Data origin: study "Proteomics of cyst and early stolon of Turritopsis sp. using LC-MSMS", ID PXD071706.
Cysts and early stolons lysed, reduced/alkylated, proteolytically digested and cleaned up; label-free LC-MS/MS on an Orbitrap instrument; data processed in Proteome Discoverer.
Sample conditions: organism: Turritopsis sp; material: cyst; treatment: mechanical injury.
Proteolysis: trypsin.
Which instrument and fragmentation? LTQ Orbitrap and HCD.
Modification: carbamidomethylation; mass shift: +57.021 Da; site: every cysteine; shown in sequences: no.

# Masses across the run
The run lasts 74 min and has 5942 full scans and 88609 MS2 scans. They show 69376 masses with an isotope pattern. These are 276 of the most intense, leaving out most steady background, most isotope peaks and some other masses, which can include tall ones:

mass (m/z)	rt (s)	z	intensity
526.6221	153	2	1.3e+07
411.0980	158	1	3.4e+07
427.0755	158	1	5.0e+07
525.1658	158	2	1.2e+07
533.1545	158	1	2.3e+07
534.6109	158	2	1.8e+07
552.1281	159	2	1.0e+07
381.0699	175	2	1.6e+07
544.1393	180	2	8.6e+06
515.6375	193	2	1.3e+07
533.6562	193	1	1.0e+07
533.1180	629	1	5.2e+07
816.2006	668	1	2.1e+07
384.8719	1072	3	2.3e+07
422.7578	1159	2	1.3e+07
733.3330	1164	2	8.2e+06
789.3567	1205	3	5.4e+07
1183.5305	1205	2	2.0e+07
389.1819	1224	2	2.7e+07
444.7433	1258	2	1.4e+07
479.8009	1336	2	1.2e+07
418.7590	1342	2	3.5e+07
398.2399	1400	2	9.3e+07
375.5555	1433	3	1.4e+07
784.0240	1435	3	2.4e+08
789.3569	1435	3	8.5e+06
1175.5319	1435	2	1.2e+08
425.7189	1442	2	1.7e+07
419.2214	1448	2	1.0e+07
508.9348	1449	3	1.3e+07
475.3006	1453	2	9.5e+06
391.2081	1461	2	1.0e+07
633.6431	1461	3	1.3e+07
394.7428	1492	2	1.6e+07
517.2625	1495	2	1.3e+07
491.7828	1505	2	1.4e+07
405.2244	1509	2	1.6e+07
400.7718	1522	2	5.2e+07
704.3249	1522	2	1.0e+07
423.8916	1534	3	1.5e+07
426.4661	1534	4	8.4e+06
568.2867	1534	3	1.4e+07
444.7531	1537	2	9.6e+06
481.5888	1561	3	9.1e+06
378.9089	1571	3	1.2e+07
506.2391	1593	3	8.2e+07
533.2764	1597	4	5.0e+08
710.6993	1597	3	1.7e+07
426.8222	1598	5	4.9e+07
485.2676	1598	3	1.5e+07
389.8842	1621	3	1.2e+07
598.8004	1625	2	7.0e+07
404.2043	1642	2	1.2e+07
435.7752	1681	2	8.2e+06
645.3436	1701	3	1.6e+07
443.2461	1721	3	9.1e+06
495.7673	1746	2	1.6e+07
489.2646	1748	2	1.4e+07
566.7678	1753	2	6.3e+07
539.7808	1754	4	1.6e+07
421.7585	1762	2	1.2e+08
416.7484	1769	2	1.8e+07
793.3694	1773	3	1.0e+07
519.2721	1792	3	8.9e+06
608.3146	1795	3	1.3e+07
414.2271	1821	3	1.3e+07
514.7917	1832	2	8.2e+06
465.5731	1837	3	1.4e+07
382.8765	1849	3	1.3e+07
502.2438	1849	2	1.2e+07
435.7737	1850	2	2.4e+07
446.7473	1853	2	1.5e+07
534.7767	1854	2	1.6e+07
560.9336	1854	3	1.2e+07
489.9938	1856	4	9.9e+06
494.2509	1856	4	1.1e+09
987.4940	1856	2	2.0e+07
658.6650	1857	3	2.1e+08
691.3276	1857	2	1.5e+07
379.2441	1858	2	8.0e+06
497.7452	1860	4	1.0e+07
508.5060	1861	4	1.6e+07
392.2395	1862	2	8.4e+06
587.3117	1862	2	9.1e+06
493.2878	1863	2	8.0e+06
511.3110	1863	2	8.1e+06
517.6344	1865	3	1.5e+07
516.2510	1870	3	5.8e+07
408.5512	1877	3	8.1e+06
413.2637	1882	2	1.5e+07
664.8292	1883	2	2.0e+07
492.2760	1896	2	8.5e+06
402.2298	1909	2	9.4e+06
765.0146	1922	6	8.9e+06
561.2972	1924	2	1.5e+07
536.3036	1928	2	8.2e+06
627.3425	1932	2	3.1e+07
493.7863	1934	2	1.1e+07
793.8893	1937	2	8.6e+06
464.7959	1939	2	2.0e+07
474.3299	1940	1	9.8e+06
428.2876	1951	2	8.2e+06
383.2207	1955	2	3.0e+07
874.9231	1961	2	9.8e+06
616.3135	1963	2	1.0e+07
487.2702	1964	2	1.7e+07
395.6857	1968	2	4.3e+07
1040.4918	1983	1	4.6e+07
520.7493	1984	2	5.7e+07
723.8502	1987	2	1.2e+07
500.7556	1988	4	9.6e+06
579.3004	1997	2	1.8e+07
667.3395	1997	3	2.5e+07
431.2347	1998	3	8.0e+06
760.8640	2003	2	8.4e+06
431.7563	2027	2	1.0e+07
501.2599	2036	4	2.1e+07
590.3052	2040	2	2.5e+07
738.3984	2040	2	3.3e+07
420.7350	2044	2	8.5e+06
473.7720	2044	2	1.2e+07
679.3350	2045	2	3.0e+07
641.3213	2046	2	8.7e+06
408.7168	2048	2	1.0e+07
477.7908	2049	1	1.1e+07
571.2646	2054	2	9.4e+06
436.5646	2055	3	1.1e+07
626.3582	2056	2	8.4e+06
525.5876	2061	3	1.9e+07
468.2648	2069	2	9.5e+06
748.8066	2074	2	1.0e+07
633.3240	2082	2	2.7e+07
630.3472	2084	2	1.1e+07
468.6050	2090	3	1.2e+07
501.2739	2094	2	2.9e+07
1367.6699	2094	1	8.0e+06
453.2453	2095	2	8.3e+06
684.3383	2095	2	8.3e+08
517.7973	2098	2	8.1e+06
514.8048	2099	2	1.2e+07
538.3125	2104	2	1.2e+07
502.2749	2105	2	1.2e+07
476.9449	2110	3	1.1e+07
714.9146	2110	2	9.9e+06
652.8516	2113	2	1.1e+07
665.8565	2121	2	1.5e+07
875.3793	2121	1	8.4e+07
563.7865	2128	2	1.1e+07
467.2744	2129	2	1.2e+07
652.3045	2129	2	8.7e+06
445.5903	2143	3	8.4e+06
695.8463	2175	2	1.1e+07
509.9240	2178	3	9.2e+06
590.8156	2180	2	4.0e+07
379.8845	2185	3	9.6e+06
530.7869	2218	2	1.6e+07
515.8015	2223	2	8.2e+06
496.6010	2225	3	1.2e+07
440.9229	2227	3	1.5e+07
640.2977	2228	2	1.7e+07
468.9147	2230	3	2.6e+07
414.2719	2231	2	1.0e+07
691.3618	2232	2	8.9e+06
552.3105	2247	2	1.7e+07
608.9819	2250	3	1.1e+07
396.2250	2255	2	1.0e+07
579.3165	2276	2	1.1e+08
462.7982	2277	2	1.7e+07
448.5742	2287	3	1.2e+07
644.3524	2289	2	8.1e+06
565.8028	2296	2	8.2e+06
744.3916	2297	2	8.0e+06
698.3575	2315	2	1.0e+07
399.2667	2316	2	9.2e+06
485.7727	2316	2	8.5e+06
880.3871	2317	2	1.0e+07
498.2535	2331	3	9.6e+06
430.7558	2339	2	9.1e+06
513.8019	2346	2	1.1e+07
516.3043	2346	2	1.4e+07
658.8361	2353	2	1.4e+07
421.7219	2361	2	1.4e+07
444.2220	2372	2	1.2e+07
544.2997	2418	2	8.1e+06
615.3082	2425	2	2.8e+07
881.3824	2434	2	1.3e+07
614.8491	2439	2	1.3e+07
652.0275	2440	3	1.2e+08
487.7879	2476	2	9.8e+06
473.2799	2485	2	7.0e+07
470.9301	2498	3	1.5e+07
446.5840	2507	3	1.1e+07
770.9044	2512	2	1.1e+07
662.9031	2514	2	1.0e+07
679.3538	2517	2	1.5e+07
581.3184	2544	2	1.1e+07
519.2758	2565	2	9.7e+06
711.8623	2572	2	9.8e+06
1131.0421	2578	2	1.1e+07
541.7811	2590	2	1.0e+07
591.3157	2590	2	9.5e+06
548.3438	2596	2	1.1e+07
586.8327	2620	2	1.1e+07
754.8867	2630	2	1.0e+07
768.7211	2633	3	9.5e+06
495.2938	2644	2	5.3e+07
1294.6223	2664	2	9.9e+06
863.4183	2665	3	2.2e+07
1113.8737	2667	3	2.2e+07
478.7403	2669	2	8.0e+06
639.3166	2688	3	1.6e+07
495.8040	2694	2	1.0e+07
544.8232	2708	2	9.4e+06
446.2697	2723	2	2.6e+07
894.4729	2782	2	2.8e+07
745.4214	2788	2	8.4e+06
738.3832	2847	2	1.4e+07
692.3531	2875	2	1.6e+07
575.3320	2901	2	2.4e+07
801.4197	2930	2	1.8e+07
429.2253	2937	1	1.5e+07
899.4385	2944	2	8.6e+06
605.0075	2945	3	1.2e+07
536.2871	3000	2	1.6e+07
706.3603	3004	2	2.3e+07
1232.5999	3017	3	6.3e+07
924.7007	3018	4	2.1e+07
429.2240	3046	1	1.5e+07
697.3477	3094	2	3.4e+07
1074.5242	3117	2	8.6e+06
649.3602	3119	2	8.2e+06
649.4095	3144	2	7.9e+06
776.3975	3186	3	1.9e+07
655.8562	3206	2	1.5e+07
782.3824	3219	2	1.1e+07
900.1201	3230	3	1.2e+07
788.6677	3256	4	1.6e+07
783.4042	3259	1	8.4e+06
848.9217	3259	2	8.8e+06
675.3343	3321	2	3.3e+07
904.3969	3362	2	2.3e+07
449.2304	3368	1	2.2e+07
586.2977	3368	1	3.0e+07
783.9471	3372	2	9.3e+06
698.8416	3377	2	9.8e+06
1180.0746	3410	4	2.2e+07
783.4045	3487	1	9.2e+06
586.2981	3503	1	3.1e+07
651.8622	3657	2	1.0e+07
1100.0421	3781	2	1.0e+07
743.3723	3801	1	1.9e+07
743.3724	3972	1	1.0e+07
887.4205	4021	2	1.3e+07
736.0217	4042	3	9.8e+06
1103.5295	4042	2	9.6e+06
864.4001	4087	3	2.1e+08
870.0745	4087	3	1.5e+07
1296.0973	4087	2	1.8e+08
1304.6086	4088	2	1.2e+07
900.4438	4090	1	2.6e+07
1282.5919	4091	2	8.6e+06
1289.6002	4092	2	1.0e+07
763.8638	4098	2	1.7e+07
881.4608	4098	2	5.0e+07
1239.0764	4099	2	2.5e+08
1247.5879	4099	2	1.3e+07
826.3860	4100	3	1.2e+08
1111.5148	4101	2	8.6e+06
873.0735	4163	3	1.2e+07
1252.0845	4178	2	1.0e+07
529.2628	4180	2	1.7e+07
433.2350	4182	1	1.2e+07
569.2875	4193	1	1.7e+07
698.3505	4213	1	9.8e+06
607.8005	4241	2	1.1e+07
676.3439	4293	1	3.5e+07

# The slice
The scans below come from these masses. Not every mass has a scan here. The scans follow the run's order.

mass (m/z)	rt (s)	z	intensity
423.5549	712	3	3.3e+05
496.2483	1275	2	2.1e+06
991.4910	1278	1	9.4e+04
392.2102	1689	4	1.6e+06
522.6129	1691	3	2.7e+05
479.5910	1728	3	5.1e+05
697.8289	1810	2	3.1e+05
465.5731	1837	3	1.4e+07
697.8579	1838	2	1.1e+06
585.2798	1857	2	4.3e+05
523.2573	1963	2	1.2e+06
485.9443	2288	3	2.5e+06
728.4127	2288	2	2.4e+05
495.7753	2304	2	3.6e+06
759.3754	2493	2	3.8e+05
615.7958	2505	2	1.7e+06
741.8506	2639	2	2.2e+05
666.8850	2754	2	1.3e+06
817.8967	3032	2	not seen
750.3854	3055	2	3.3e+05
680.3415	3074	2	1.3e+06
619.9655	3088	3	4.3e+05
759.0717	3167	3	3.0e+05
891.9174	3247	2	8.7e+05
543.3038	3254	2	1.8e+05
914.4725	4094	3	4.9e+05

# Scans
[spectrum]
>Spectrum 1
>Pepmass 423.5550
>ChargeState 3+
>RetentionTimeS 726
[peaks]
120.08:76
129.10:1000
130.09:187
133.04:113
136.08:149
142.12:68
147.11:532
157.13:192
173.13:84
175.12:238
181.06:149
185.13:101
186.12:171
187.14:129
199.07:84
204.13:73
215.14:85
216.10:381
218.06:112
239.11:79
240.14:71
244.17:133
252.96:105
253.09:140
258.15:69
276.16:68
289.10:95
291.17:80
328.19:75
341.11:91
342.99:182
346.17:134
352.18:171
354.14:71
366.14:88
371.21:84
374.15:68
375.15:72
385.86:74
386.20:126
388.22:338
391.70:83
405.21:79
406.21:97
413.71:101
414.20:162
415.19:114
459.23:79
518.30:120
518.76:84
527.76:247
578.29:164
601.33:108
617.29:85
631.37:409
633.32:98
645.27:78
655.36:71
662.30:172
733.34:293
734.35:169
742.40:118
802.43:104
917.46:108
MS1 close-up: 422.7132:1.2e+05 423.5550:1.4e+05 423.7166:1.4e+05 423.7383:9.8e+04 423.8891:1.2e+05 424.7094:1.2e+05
Potential peptides: {"LTHDFHTNKR": 0.99}
Peak labels:
733.34  b6-H2O
527.76  y8²⁺
175.12  y1
352.18  y8³⁺
578.29  y9²⁺
187.14  a2
518.30  y4
917.46  y7
802.43  y6
215.14  b2
518.76  y8-H2O²⁺
459.23  y7²⁺
120.08  Imm-F
328.19  y5²⁺
385.86  y9³⁺
655.36  y5

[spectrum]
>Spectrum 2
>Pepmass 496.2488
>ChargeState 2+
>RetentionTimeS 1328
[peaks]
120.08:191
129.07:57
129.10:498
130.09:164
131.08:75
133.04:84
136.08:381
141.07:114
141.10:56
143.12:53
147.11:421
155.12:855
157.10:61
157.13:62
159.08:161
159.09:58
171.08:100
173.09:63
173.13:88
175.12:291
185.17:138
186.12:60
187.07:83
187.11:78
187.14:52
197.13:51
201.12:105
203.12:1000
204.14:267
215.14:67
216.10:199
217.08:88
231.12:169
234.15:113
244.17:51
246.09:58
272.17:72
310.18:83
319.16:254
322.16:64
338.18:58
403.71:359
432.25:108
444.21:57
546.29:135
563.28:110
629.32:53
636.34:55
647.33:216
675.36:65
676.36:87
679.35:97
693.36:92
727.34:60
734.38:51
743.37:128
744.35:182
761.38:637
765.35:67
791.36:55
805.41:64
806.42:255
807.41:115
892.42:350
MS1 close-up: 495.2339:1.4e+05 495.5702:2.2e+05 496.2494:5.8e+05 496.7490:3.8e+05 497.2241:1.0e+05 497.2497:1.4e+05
Potential peptides: {"VMNTNIDGK": 0.99}
Peak labels:
203.12  a2
761.38  y7
129.10  y1-H2O
147.11  y1
892.42  y8
204.14  y2
319.16  y3
647.33  y6
216.10  int NT
744.35  y7-NH3
231.12  b2
130.09  y1-NH3
546.29  y5
743.37  y7-H2O
432.25  y4
187.11  y2-NH3
186.12  y2-H2O
246.09  int MN
444.21  int TNID

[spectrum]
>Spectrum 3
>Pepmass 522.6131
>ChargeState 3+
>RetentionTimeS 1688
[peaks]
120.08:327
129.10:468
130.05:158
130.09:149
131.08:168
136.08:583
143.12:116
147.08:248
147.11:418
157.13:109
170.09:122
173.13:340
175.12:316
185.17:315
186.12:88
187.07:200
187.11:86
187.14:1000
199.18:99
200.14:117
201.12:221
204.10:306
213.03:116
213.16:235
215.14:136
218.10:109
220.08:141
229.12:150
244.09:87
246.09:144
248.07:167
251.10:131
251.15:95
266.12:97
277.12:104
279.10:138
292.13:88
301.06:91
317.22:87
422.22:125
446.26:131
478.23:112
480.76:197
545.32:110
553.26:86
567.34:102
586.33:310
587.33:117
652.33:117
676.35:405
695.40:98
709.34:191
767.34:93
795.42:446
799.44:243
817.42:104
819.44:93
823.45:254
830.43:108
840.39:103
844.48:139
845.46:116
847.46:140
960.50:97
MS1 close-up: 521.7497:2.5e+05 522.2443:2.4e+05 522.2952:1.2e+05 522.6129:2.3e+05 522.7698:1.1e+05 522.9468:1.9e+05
Potential peptides: {"TIDYLHQQGVVHR": 0.99}
Peak labels:
187.14  a2
136.08  Imm-Y
676.35  y11²⁺
175.12  y1
823.45  y7
480.76  y8²⁺
215.14  b2
567.34  y5
695.40  y6
960.50  y8

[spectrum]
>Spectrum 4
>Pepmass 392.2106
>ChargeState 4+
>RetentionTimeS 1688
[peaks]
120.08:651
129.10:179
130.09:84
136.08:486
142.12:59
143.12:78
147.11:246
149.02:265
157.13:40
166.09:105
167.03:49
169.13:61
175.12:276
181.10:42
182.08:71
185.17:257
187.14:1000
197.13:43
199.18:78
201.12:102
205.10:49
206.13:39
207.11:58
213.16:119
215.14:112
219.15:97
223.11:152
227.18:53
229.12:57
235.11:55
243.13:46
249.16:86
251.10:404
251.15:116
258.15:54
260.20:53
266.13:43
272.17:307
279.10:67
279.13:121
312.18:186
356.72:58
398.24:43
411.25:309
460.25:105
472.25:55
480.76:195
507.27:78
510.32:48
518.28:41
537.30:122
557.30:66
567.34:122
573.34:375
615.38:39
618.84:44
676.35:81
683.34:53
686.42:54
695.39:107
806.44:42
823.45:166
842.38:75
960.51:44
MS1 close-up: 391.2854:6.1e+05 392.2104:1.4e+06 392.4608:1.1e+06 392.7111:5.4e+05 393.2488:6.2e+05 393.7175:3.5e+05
The same neutral mass as scan 3, at another charge and at about the same time. The peaks in common include that scan's b2, y1, y5, y6, y7, y8, y8²⁺ and y11²⁺.
Potential peptides: {"TIDYLHQQGVVHR": 0.99}
Peak labels:
187.14  a2
136.08  Imm-Y
411.25  y3
175.12  y1
480.76  y8²⁺
312.18  y2
823.45  y7
537.30  y9²⁺
567.34  y5
215.14  b2
695.39  y6
676.35  y11²⁺
472.25  y8-NH3²⁺
510.32  y4
960.51  y8
618.84  y10²⁺
197.13  b2-H2O
206.13  y3²⁺

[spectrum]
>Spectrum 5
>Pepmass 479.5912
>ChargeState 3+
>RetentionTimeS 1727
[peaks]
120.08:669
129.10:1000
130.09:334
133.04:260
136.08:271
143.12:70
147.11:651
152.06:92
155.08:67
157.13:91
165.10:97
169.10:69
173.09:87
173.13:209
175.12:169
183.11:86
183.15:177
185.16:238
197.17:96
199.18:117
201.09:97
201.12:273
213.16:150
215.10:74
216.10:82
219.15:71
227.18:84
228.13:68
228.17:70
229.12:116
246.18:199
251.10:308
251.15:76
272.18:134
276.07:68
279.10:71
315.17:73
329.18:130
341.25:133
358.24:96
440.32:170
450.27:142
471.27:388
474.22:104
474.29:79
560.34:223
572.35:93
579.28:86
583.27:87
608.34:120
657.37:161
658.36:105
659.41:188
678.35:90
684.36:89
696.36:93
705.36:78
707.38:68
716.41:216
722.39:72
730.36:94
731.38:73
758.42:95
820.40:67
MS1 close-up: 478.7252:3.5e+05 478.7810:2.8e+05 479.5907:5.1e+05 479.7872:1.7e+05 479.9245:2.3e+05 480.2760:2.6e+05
Potential peptides: {"K(me)VVVCDNGTGFVK": 0.80}
Peak labels:
129.10  y1-H2O
120.08  Imm-F
147.11  y1
130.09  y1-NH3
133.04  Imm-C(cam)
246.18  y2
440.32  b4
450.27  y4
341.25  b3
608.34  y6
216.10  int GTG
705.36  y7-NH3
722.39  y7
228.17  y2-H2O

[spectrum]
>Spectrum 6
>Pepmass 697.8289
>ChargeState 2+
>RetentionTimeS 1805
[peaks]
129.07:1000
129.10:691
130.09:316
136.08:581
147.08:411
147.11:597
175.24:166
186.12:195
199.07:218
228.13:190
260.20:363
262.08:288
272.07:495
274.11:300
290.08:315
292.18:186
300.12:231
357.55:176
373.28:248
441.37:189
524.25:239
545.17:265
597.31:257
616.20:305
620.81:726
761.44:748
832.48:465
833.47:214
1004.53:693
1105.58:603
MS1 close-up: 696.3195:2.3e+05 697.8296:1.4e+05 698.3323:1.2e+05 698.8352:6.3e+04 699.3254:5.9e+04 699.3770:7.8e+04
Potential peptides: {"ECTGDASETAILK": 0.99}
Peak labels:
761.44  y7
1004.53  y10
129.10  y1-H2O
1105.58  y11
147.11  y1
272.07  b2-H2O
832.48  y8
260.20  y2
130.09  y1-NH3
290.08  b2
616.20  b6-H2O
274.11  int TGD
262.08  a2
545.17  b5-H2O
373.28  y3

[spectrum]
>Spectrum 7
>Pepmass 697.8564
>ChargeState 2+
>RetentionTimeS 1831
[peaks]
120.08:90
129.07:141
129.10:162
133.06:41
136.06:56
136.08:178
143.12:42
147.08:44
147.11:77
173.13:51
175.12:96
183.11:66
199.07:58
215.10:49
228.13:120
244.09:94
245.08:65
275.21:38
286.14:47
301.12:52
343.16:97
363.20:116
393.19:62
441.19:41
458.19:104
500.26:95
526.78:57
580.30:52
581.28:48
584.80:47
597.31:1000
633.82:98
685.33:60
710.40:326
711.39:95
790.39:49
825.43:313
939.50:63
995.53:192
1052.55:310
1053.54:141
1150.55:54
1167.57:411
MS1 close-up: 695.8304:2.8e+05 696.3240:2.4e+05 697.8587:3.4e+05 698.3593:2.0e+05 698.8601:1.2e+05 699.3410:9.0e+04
Potential peptides: {"GAVDGGLDIPHSTR": 0.99}
Peak labels:
597.31  y5
1167.57  y11
710.40  y6
825.43  y7
1052.55  y10
995.53  y9
129.07  b2
228.13  b3
363.20  y3
633.82  y12²⁺
343.16  b4
175.12  y1
500.26  y4
526.78  y10²⁺
1150.55  y11-NH3
580.30  y5-NH3
215.10  int VD
286.14  int AVD

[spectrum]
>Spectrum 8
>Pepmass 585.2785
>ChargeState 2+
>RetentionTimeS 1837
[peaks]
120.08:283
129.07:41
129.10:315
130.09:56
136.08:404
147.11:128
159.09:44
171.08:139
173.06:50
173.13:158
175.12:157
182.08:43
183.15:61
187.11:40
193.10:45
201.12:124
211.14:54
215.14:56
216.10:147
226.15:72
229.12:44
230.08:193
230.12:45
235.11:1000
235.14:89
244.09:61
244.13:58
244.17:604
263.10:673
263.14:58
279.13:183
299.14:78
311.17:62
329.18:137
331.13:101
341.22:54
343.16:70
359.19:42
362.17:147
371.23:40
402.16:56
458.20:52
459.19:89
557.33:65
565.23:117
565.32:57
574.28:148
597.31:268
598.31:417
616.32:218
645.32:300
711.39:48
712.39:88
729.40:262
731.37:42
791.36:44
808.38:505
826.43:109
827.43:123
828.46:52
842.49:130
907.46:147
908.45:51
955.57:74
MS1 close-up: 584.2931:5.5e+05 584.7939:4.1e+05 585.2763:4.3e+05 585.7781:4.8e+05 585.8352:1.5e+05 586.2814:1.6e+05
Potential peptides: {"DFVYASQDPK": 0.99}
Peak labels:
235.11  a2
263.10  b2
244.17  y2
808.38  y7
136.08  Imm-Y
129.10  y1-H2O
645.32  y6
120.08  Imm-F
279.13  y5-NH3²⁺
574.28  y5
907.46  y8
216.10  int SQ
362.17  b3
147.11  y1
331.13  int SQD
235.14  int VY-CO
226.15  y2-H2O
244.09  int QD
263.14  int VY
130.09  y1-NH3
402.16  int ASQD
791.36  y7-NH3
359.19  y3

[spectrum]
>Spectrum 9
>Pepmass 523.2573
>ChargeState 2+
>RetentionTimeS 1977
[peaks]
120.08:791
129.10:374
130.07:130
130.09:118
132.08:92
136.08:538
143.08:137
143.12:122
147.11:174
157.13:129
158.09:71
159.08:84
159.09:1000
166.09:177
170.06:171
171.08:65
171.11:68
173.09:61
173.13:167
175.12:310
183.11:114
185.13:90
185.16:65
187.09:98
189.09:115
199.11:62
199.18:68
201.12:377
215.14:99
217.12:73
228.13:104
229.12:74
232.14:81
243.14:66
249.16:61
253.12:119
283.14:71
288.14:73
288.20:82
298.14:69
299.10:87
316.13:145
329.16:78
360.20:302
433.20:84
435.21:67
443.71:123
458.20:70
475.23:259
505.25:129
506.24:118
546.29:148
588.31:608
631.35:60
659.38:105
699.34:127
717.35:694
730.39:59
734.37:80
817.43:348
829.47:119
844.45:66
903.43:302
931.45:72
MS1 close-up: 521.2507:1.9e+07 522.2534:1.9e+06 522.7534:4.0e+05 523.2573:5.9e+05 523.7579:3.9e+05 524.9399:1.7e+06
Potential peptides: {"AAWELDQGR": 0.99}
Peak labels:
159.09  Imm-W
717.35  y6
588.31  y5
175.12  y1
360.20  y3
903.43  y7
475.23  y4
143.08  b2
699.34  y6-H2O
443.71  y7-NH3²⁺
232.14  y2
329.16  b3
158.09  y1-NH3
458.20  b4

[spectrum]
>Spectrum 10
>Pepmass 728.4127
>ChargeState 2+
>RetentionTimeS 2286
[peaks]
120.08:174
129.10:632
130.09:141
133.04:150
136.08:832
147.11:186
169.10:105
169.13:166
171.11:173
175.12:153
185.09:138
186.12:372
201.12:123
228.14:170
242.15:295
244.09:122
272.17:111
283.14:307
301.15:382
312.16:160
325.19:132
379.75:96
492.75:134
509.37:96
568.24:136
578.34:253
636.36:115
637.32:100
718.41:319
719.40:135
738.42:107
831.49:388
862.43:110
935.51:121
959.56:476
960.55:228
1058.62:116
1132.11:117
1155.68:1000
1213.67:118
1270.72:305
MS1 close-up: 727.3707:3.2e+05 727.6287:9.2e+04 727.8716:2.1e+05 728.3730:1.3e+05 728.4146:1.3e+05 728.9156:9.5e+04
Potential peptides: {"GKDPVQLETLSIR": 0.99}
Peak labels:
1155.68  y10
959.56  y8
831.49  y7
301.15  b3
186.12  b2
718.41  y6
283.14  b3-H2O
1270.72  y11
242.15  int QL
578.34  y10²⁺
228.14  int VQ
312.16  int DPV
175.12  y1
719.40  p-H2O²⁺
325.19  int PVQ
201.12  int LS
1058.62  y9
738.42  b7
169.10  b2-NH3

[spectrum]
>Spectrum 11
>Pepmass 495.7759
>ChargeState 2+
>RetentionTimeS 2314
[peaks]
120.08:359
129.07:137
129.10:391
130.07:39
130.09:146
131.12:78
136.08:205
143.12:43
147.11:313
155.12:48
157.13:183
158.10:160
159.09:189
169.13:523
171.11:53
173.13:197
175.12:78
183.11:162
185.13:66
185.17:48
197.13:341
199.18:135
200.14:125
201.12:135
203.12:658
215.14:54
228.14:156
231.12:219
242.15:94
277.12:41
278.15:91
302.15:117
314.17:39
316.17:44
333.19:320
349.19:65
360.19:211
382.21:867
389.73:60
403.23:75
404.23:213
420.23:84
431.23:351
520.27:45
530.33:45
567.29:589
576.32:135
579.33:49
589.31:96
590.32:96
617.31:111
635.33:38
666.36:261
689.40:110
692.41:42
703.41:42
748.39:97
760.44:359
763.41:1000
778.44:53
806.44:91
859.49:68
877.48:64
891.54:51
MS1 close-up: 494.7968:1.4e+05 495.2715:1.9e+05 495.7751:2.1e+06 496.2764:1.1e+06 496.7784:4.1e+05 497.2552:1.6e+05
Potential peptides: {"AGVPVYAWK": 0.99}
Peak labels:
763.41  y6
382.21  y6²⁺
567.29  y4
169.13  int VP-CO
129.10  y1-H2O
431.23  int PVYA
197.13  int VP
333.19  y2
147.11  y1
666.36  y5
404.23  y3
360.19  int PVY
136.08  Imm-Y
159.09  Imm-W
228.14  b3
130.09  y1-NH3
129.07  b2
200.14  a3
617.31  int PVYAW
316.17  y2-NH3

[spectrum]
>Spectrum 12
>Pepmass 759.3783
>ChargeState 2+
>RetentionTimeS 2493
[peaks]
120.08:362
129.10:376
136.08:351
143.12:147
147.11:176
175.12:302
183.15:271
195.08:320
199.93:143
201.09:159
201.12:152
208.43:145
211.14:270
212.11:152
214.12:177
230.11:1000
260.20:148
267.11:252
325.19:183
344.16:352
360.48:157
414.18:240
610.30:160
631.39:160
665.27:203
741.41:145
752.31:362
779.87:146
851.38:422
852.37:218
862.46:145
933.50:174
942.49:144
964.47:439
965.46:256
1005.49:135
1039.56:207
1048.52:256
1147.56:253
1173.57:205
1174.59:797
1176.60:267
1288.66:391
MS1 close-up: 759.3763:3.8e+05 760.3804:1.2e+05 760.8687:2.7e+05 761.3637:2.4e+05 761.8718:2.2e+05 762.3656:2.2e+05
Potential peptides: {"TQNPIIVSCGWDK": 0.99}
Peak labels:
230.11  b2
1174.59  y10
964.47  y8
851.38  y7
1288.66  y11
129.10  y1-H2O
752.31  y6
344.16  b3
665.27  y5
325.19  int NPI
147.11  y1
212.11  b2-H2O

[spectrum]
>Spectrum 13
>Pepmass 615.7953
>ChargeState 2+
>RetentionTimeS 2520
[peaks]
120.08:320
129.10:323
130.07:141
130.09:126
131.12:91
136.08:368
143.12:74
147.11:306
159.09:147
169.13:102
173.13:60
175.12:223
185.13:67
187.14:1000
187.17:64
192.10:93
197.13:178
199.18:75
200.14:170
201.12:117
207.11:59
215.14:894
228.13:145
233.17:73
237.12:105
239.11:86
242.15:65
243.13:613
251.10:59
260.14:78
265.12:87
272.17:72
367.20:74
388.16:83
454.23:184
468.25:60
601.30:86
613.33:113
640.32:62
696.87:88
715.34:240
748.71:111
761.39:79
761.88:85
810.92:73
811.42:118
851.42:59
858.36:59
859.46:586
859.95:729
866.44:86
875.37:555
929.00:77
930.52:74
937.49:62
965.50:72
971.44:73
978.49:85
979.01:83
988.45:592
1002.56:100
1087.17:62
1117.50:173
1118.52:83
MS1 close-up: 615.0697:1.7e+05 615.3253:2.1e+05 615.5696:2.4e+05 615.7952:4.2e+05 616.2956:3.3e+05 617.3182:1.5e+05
Potential peptides: {"LELCNFSGYK": 0.99}
Peak labels:
215.14  a2
243.13  b2
988.45  y8
875.37  y7
136.08  Imm-Y
129.10  y1-H2O
120.08  Imm-F
147.11  y1
715.34  y6
454.23  y4
1117.50  y9
130.09  y1-NH3
601.30  y5
367.20  y3
971.44  y8-NH3
858.36  y7-NH3

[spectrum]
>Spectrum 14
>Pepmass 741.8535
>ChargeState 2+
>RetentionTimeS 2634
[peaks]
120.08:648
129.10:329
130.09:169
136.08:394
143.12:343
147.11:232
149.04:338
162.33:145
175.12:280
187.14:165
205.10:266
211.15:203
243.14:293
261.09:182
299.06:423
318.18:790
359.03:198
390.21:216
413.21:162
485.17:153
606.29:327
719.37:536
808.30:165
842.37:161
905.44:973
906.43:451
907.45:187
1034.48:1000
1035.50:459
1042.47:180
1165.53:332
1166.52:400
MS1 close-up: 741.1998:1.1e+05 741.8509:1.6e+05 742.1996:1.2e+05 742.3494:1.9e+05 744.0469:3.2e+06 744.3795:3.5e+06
Potential peptides: not identified

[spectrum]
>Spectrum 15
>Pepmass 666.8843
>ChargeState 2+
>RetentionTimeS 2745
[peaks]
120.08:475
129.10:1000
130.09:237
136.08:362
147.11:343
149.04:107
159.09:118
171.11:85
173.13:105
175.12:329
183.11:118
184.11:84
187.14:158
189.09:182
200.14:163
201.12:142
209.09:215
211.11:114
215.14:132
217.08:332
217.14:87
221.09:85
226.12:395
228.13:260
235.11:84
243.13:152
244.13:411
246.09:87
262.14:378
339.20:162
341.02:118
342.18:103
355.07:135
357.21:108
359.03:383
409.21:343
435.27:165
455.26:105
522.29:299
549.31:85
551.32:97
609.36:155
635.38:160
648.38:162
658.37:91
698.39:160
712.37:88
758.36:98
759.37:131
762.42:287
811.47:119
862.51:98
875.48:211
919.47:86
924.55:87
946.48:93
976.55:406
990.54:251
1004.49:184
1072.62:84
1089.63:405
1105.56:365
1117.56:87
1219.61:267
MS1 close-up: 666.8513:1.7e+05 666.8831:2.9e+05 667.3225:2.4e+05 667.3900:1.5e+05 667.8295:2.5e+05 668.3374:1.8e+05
Potential peptides: {"DKLNNLILFDK": 0.99}
Peak labels:
129.10  y1-H2O
120.08  Imm-F
244.13  b2
976.55  y8
1089.63  y9
226.12  b2-H2O
262.14  y2
147.11  y1
409.21  y3
522.29  y4
130.09  y1-NH3
339.20  b3-H2O
698.39  b6
635.38  y5
609.36  y10²⁺
811.47  b7
357.21  b3
342.18  int LNN
658.37  p-NH3²⁺
924.55  b8

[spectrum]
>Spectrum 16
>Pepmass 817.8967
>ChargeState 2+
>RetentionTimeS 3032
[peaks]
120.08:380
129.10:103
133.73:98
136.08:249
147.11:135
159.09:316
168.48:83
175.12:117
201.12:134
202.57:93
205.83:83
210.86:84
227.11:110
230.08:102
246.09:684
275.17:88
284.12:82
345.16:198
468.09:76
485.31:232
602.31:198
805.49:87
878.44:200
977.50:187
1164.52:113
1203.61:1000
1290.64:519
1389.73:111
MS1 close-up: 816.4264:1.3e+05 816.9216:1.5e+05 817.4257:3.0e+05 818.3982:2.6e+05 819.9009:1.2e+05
Potential peptides: {"MNVSPEVNFEELAR": 0.90}
Peak labels:
1203.61  y10
246.09  b2
1290.64  y11
120.08  Imm-F
878.44  y7
345.16  b3
602.31  y10²⁺
977.50  y8
175.12  y1
1389.73  y12

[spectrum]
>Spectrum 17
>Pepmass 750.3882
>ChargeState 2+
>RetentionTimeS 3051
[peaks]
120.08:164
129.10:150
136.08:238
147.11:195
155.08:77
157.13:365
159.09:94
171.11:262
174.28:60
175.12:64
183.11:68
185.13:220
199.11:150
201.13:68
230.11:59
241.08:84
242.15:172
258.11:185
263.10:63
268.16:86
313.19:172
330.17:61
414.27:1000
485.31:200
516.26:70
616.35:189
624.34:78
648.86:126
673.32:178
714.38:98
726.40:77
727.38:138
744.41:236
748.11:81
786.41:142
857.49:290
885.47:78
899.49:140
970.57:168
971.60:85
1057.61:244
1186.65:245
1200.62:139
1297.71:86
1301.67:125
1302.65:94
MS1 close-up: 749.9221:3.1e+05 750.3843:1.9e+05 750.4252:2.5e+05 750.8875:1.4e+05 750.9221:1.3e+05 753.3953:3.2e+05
Potential peptides: {"TPTSDVLIFDYTK": 0.99}
Peak labels:
171.11  a2
136.08  Imm-Y
147.11  y1
673.32  y5
120.08  Imm-F
199.11  b2
129.10  y1-H2O
786.41  y6
899.49  y7
1200.62  y10
1301.67  y11
714.38  b7

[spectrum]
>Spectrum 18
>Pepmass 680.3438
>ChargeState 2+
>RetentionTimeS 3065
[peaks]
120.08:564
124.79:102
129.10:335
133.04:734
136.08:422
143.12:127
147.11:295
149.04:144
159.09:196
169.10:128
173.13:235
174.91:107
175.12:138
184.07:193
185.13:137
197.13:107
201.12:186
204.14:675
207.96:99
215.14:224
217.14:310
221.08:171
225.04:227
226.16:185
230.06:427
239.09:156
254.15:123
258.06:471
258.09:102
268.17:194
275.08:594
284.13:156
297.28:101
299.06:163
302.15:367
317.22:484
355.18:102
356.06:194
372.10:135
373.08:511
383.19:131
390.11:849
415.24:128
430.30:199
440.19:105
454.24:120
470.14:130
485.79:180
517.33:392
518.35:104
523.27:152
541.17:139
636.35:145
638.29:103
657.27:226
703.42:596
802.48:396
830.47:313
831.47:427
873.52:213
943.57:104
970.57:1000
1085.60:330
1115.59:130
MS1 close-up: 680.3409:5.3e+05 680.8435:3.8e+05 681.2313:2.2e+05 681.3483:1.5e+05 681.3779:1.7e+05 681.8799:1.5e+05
Potential peptides: {"CNDPAVWSILGK": 0.99}
Peak labels:
970.57  y9
390.11  b3
133.04  a1
204.14  y2
703.42  y6
275.08  b2
373.08  b3-NH3
317.22  y3
258.06  b2-NH3
802.48  y7
517.33  y5
129.10  y1-H2O
1085.60  y10
147.11  y1
173.13  int SI-CO
657.27  b6
873.52  y8
430.30  y4
159.09  Imm-W
268.17  int PAV
201.12  int SI
485.79  y9²⁺
284.13  int DPA
541.17  b5-NH3
372.10  b3-H2O
383.19  int DPAV
470.14  b4-NH3
169.10  int PA
454.24  int PAVW

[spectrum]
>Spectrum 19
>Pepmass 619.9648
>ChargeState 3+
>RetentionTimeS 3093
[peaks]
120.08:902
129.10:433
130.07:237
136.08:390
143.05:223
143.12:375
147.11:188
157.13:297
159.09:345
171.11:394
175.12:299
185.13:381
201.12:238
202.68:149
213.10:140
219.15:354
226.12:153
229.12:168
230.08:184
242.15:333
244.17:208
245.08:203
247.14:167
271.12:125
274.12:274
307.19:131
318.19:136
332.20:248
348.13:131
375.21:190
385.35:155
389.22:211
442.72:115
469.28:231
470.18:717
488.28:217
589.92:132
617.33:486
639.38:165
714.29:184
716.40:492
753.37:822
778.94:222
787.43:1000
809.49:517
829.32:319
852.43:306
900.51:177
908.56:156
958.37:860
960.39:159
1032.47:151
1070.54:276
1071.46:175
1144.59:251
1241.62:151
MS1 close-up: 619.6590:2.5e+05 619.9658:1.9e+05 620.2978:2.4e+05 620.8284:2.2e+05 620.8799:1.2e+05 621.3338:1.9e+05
Potential peptides: {"HSMNPFDEIAVEEAIR": 0.99}
Peak labels:
787.43  y7
120.08  Imm-F
958.37  b8
470.18  b4
716.40  y6
617.33  y5
829.32  b7
175.12  y1
1144.59  y10
488.28  y4
714.29  b6
900.51  y8
1071.46  b9

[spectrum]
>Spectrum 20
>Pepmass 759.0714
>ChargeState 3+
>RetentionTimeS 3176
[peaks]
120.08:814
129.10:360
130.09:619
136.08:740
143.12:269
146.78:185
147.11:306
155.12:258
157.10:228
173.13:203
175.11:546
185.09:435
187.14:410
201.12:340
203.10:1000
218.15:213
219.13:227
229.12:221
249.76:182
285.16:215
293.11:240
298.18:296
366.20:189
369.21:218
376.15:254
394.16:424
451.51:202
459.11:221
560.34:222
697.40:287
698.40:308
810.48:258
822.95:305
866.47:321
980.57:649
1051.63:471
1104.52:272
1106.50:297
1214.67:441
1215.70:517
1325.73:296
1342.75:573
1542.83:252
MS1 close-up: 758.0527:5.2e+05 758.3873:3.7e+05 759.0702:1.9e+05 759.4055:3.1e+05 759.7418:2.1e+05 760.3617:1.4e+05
Potential peptides: {"TTLDNSTTVQYAGLIHQLTAK": 0.99}
Peak labels:
203.10  b2
136.08  Imm-Y
130.09  y1-NH3
1342.75  y12
175.11  a2
1051.63  y10
185.09  b2-H2O
129.10  y1-H2O
201.12  y2-NH3
147.11  y1
1325.73  y12-NH3
298.18  b3-H2O
697.40  y6
810.48  y7
560.34  y5
229.12  int LD
218.15  y2

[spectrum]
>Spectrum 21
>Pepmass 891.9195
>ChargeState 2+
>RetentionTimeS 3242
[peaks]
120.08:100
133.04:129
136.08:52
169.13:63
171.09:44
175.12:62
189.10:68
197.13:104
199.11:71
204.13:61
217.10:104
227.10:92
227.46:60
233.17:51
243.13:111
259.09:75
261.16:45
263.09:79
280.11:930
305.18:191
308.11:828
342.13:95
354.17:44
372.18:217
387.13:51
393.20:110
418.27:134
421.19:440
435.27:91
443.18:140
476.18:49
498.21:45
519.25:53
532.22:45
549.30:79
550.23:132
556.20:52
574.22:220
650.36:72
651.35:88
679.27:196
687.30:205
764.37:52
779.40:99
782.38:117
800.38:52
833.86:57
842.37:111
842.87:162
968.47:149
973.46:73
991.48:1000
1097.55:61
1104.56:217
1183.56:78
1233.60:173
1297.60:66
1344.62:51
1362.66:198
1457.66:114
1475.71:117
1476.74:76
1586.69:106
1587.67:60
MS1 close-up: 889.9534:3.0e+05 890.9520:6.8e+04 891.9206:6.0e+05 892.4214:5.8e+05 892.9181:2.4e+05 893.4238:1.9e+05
Potential peptides: {"CFIEEIPDETMITGK": 0.99}
Peak labels:
991.48  y9
280.11  a2
308.11  b2
421.19  b3
574.22  int PDETM
372.18  int IEE
1104.56  y10
687.30  int PDETMI
1362.66  y12
679.27  b5
305.18  y3
1233.60  y11
443.18  int PDET
418.27  y4
550.23  b4
133.04  a1
1475.71  y13
243.13  int IE
393.20  a3
120.08  Imm-F
779.40  y7
342.13  int PDE
549.30  y5
259.09  int EE
973.46  y9-H2O
650.36  y6
204.13  y2
519.25  int FIEE
1344.62  y12-H2O
233.17  int FI-CO
261.16  int FI
532.22  b4-H2O
354.17  int IEE-H2O

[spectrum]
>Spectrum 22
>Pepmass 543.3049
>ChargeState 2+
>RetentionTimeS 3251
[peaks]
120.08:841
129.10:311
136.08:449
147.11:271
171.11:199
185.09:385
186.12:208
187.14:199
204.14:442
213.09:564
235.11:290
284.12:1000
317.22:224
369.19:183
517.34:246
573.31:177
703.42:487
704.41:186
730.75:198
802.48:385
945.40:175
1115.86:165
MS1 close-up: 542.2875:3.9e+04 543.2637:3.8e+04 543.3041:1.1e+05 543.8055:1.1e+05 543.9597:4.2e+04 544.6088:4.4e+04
Against scan 18, the neutral mass is about 274.08 Da lighter. Shared peaks include that scan's y1, y2, y3, y5, y6 and y7.
Potential peptides: {"DPAVWSILGK": 0.99}
Peak labels:
284.12  b3
213.09  b2
703.42  y6
204.14  y2
185.09  a2
802.48  y7
129.10  y1-H2O
147.11  y1
517.34  y5
317.22  y3
186.12  y2-H2O
171.11  int AV

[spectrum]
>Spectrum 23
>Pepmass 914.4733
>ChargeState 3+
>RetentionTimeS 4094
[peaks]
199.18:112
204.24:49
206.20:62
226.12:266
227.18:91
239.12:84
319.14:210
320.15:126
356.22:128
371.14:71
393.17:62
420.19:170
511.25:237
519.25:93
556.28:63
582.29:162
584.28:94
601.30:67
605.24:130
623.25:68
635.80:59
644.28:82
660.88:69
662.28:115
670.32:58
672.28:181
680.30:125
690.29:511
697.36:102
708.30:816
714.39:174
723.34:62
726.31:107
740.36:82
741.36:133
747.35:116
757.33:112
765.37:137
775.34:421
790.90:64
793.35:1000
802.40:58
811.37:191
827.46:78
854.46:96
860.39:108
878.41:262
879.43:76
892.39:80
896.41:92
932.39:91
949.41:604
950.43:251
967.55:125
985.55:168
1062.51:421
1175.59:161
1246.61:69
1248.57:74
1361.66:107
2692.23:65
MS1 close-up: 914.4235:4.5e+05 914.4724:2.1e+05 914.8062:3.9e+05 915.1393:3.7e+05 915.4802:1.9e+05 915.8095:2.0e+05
Potential peptides: {"LLEMNLLSAPQVADAILGNQMVTHY": 0.99}
Peak labels:
949.41  y8
1062.51  y9
511.25  int PQVAD
319.14  y2
714.39  b6
420.19  y3
985.55  b9
582.29  int PQVADA
1175.59  y10
356.22  b3
967.55  b9-H2O
199.18  a2
1361.66  y12
697.36  b6-NH3
584.28  b5-NH3
519.25  y4
932.39  y8-NH3
227.18  b2
892.39  y7
827.46  b7
1246.61  y11
601.30  b5

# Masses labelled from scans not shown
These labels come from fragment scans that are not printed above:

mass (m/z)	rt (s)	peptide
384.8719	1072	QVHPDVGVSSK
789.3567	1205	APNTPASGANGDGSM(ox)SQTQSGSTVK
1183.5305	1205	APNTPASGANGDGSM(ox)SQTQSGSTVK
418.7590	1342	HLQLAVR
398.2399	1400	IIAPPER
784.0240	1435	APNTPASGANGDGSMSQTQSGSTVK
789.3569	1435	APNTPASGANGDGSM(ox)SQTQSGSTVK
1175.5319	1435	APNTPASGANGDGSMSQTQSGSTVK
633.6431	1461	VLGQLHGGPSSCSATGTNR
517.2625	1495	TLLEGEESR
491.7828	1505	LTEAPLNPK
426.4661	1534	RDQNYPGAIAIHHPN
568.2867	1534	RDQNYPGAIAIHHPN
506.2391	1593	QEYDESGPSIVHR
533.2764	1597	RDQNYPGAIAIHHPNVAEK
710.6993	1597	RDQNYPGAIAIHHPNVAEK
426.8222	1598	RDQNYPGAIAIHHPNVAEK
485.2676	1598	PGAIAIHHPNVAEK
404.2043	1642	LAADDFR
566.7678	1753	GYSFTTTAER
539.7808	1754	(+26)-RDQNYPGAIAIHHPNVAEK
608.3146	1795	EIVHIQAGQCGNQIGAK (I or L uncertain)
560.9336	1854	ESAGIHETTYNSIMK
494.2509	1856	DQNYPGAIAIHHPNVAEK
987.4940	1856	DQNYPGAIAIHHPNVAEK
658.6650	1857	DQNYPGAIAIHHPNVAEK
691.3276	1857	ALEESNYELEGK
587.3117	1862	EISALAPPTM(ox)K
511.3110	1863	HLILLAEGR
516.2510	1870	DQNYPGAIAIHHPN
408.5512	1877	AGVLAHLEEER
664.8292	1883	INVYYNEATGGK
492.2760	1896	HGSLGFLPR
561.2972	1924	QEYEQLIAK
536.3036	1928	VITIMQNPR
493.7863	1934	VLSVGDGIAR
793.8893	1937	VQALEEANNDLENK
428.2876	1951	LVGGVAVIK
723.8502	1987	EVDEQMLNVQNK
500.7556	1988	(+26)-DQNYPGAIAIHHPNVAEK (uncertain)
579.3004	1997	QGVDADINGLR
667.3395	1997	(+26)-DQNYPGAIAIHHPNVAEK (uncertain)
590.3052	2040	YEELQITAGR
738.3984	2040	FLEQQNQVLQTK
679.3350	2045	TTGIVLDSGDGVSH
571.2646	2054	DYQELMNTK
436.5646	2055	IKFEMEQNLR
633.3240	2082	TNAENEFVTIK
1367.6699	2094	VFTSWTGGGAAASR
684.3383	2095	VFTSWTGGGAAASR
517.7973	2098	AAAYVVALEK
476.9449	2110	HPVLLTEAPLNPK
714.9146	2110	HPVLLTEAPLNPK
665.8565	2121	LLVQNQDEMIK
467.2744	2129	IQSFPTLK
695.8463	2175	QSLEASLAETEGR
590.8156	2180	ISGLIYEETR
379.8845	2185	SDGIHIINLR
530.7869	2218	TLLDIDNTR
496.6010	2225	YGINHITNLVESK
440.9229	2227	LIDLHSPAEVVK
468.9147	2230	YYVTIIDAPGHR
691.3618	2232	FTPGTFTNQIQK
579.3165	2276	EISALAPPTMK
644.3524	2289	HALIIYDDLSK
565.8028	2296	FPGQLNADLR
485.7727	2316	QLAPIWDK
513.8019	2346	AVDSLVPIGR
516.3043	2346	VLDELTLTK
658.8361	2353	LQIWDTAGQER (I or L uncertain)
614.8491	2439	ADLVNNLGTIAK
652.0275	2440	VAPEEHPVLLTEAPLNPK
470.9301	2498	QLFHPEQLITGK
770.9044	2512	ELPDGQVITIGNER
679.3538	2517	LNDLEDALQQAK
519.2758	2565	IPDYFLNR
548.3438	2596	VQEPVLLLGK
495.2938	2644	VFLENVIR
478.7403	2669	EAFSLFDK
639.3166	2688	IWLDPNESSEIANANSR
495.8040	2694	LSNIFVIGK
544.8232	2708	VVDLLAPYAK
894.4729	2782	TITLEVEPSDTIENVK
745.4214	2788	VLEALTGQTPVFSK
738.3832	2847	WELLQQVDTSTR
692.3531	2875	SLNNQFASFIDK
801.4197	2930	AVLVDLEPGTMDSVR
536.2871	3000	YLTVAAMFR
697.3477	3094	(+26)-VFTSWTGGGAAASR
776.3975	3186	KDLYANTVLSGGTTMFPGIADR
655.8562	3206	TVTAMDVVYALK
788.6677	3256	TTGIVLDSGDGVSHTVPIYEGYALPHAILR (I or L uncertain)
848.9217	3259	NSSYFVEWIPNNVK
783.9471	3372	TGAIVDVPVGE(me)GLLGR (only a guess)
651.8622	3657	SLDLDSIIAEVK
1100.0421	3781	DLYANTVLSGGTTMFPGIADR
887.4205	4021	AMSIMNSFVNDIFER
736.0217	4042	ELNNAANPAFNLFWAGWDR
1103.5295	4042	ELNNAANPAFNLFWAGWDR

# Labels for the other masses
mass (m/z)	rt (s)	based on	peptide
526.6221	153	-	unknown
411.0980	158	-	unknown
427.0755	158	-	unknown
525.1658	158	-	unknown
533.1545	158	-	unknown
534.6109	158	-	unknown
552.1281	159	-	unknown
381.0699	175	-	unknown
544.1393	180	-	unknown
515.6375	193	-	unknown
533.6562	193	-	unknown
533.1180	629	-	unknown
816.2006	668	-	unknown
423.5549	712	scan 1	LTHDFHTNKR
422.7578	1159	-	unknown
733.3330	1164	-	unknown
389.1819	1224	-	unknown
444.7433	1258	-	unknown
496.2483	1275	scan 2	VMNTNIDGK
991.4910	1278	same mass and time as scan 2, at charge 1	VMNTNIDGK
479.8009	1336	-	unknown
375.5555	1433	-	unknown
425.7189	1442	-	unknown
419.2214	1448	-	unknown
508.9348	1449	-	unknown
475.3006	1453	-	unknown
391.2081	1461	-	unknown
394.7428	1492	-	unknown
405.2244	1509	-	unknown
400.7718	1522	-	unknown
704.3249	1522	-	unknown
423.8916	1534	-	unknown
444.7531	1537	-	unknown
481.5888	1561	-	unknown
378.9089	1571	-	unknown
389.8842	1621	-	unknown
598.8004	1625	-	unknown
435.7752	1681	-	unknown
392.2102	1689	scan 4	TIDYLHQQGVVHR
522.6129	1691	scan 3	TIDYLHQQGVVHR
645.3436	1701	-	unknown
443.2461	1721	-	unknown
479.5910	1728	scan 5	K(me)VVVCDNGTGFVK (uncertain)
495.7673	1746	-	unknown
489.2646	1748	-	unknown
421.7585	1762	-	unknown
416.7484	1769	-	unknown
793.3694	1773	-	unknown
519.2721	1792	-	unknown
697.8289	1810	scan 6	ECTGDASETAILK
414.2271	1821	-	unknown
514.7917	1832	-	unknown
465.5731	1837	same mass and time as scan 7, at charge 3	GAVDGGLDIPHSTR
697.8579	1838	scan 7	GAVDGGLDIPHSTR
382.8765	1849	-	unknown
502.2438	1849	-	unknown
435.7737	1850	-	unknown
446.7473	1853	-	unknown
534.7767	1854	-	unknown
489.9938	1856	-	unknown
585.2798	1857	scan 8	DFVYASQDPK
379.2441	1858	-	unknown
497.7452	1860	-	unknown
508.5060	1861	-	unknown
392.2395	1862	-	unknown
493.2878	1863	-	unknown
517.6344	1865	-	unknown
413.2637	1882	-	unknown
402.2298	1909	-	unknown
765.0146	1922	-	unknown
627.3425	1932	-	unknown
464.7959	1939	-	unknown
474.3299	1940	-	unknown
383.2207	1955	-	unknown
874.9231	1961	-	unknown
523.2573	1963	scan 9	AAWELDQGR
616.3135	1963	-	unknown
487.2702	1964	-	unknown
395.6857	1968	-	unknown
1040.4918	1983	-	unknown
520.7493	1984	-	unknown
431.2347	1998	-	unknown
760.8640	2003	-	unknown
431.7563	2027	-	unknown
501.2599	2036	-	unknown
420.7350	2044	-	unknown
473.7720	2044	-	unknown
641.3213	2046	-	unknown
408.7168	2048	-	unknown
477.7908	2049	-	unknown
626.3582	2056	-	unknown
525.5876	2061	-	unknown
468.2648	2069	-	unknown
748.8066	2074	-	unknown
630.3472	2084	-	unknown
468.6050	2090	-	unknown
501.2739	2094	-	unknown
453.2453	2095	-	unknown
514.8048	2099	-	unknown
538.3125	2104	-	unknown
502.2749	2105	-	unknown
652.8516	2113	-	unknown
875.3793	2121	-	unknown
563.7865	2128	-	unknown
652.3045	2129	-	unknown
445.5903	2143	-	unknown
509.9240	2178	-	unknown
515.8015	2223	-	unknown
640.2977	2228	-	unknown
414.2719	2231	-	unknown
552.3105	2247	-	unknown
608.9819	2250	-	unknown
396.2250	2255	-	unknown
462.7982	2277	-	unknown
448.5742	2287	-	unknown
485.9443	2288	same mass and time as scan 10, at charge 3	GKDPVQLETLSIR
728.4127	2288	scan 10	GKDPVQLETLSIR
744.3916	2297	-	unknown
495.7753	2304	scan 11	AGVPVYAWK
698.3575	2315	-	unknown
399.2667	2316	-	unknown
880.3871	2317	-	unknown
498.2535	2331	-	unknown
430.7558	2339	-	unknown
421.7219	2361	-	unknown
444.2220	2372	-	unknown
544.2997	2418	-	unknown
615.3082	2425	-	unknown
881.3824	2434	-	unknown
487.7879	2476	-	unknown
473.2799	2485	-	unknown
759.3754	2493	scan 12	TQNPIIVSCGWDK
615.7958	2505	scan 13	LELCNFSGYK
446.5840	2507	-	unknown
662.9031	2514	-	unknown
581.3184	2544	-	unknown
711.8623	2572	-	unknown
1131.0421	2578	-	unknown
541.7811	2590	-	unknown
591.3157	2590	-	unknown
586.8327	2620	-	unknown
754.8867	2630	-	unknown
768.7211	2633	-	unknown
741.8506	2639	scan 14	unknown
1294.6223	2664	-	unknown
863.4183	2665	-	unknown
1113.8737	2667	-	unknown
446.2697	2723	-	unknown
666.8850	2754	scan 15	DKLNNLILFDK
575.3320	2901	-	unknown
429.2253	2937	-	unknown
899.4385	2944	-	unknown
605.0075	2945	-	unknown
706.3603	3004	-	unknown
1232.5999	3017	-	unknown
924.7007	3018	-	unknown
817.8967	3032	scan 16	MNVSPEVNFEELAR
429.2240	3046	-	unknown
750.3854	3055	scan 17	TPTSDVLIFDYTK
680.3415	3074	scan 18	CNDPAVWSILGK
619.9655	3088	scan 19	HSMNPFDEIAVEEAIR
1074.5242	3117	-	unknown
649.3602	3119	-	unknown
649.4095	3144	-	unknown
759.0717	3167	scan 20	TTLDNSTTVQYAGLIHQLTAK
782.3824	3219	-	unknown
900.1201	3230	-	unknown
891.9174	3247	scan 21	CFIEEIPDETMITGK
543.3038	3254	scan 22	DPAVWSILGK
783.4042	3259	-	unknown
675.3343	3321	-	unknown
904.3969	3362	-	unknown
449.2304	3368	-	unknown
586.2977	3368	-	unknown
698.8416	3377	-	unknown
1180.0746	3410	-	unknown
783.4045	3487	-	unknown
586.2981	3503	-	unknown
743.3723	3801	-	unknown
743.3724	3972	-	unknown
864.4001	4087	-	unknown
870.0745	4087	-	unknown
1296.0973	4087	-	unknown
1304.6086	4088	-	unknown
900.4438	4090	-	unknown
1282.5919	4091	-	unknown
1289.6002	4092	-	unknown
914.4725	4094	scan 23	LLEMNLLSAPQVADAILGNQMVTHY
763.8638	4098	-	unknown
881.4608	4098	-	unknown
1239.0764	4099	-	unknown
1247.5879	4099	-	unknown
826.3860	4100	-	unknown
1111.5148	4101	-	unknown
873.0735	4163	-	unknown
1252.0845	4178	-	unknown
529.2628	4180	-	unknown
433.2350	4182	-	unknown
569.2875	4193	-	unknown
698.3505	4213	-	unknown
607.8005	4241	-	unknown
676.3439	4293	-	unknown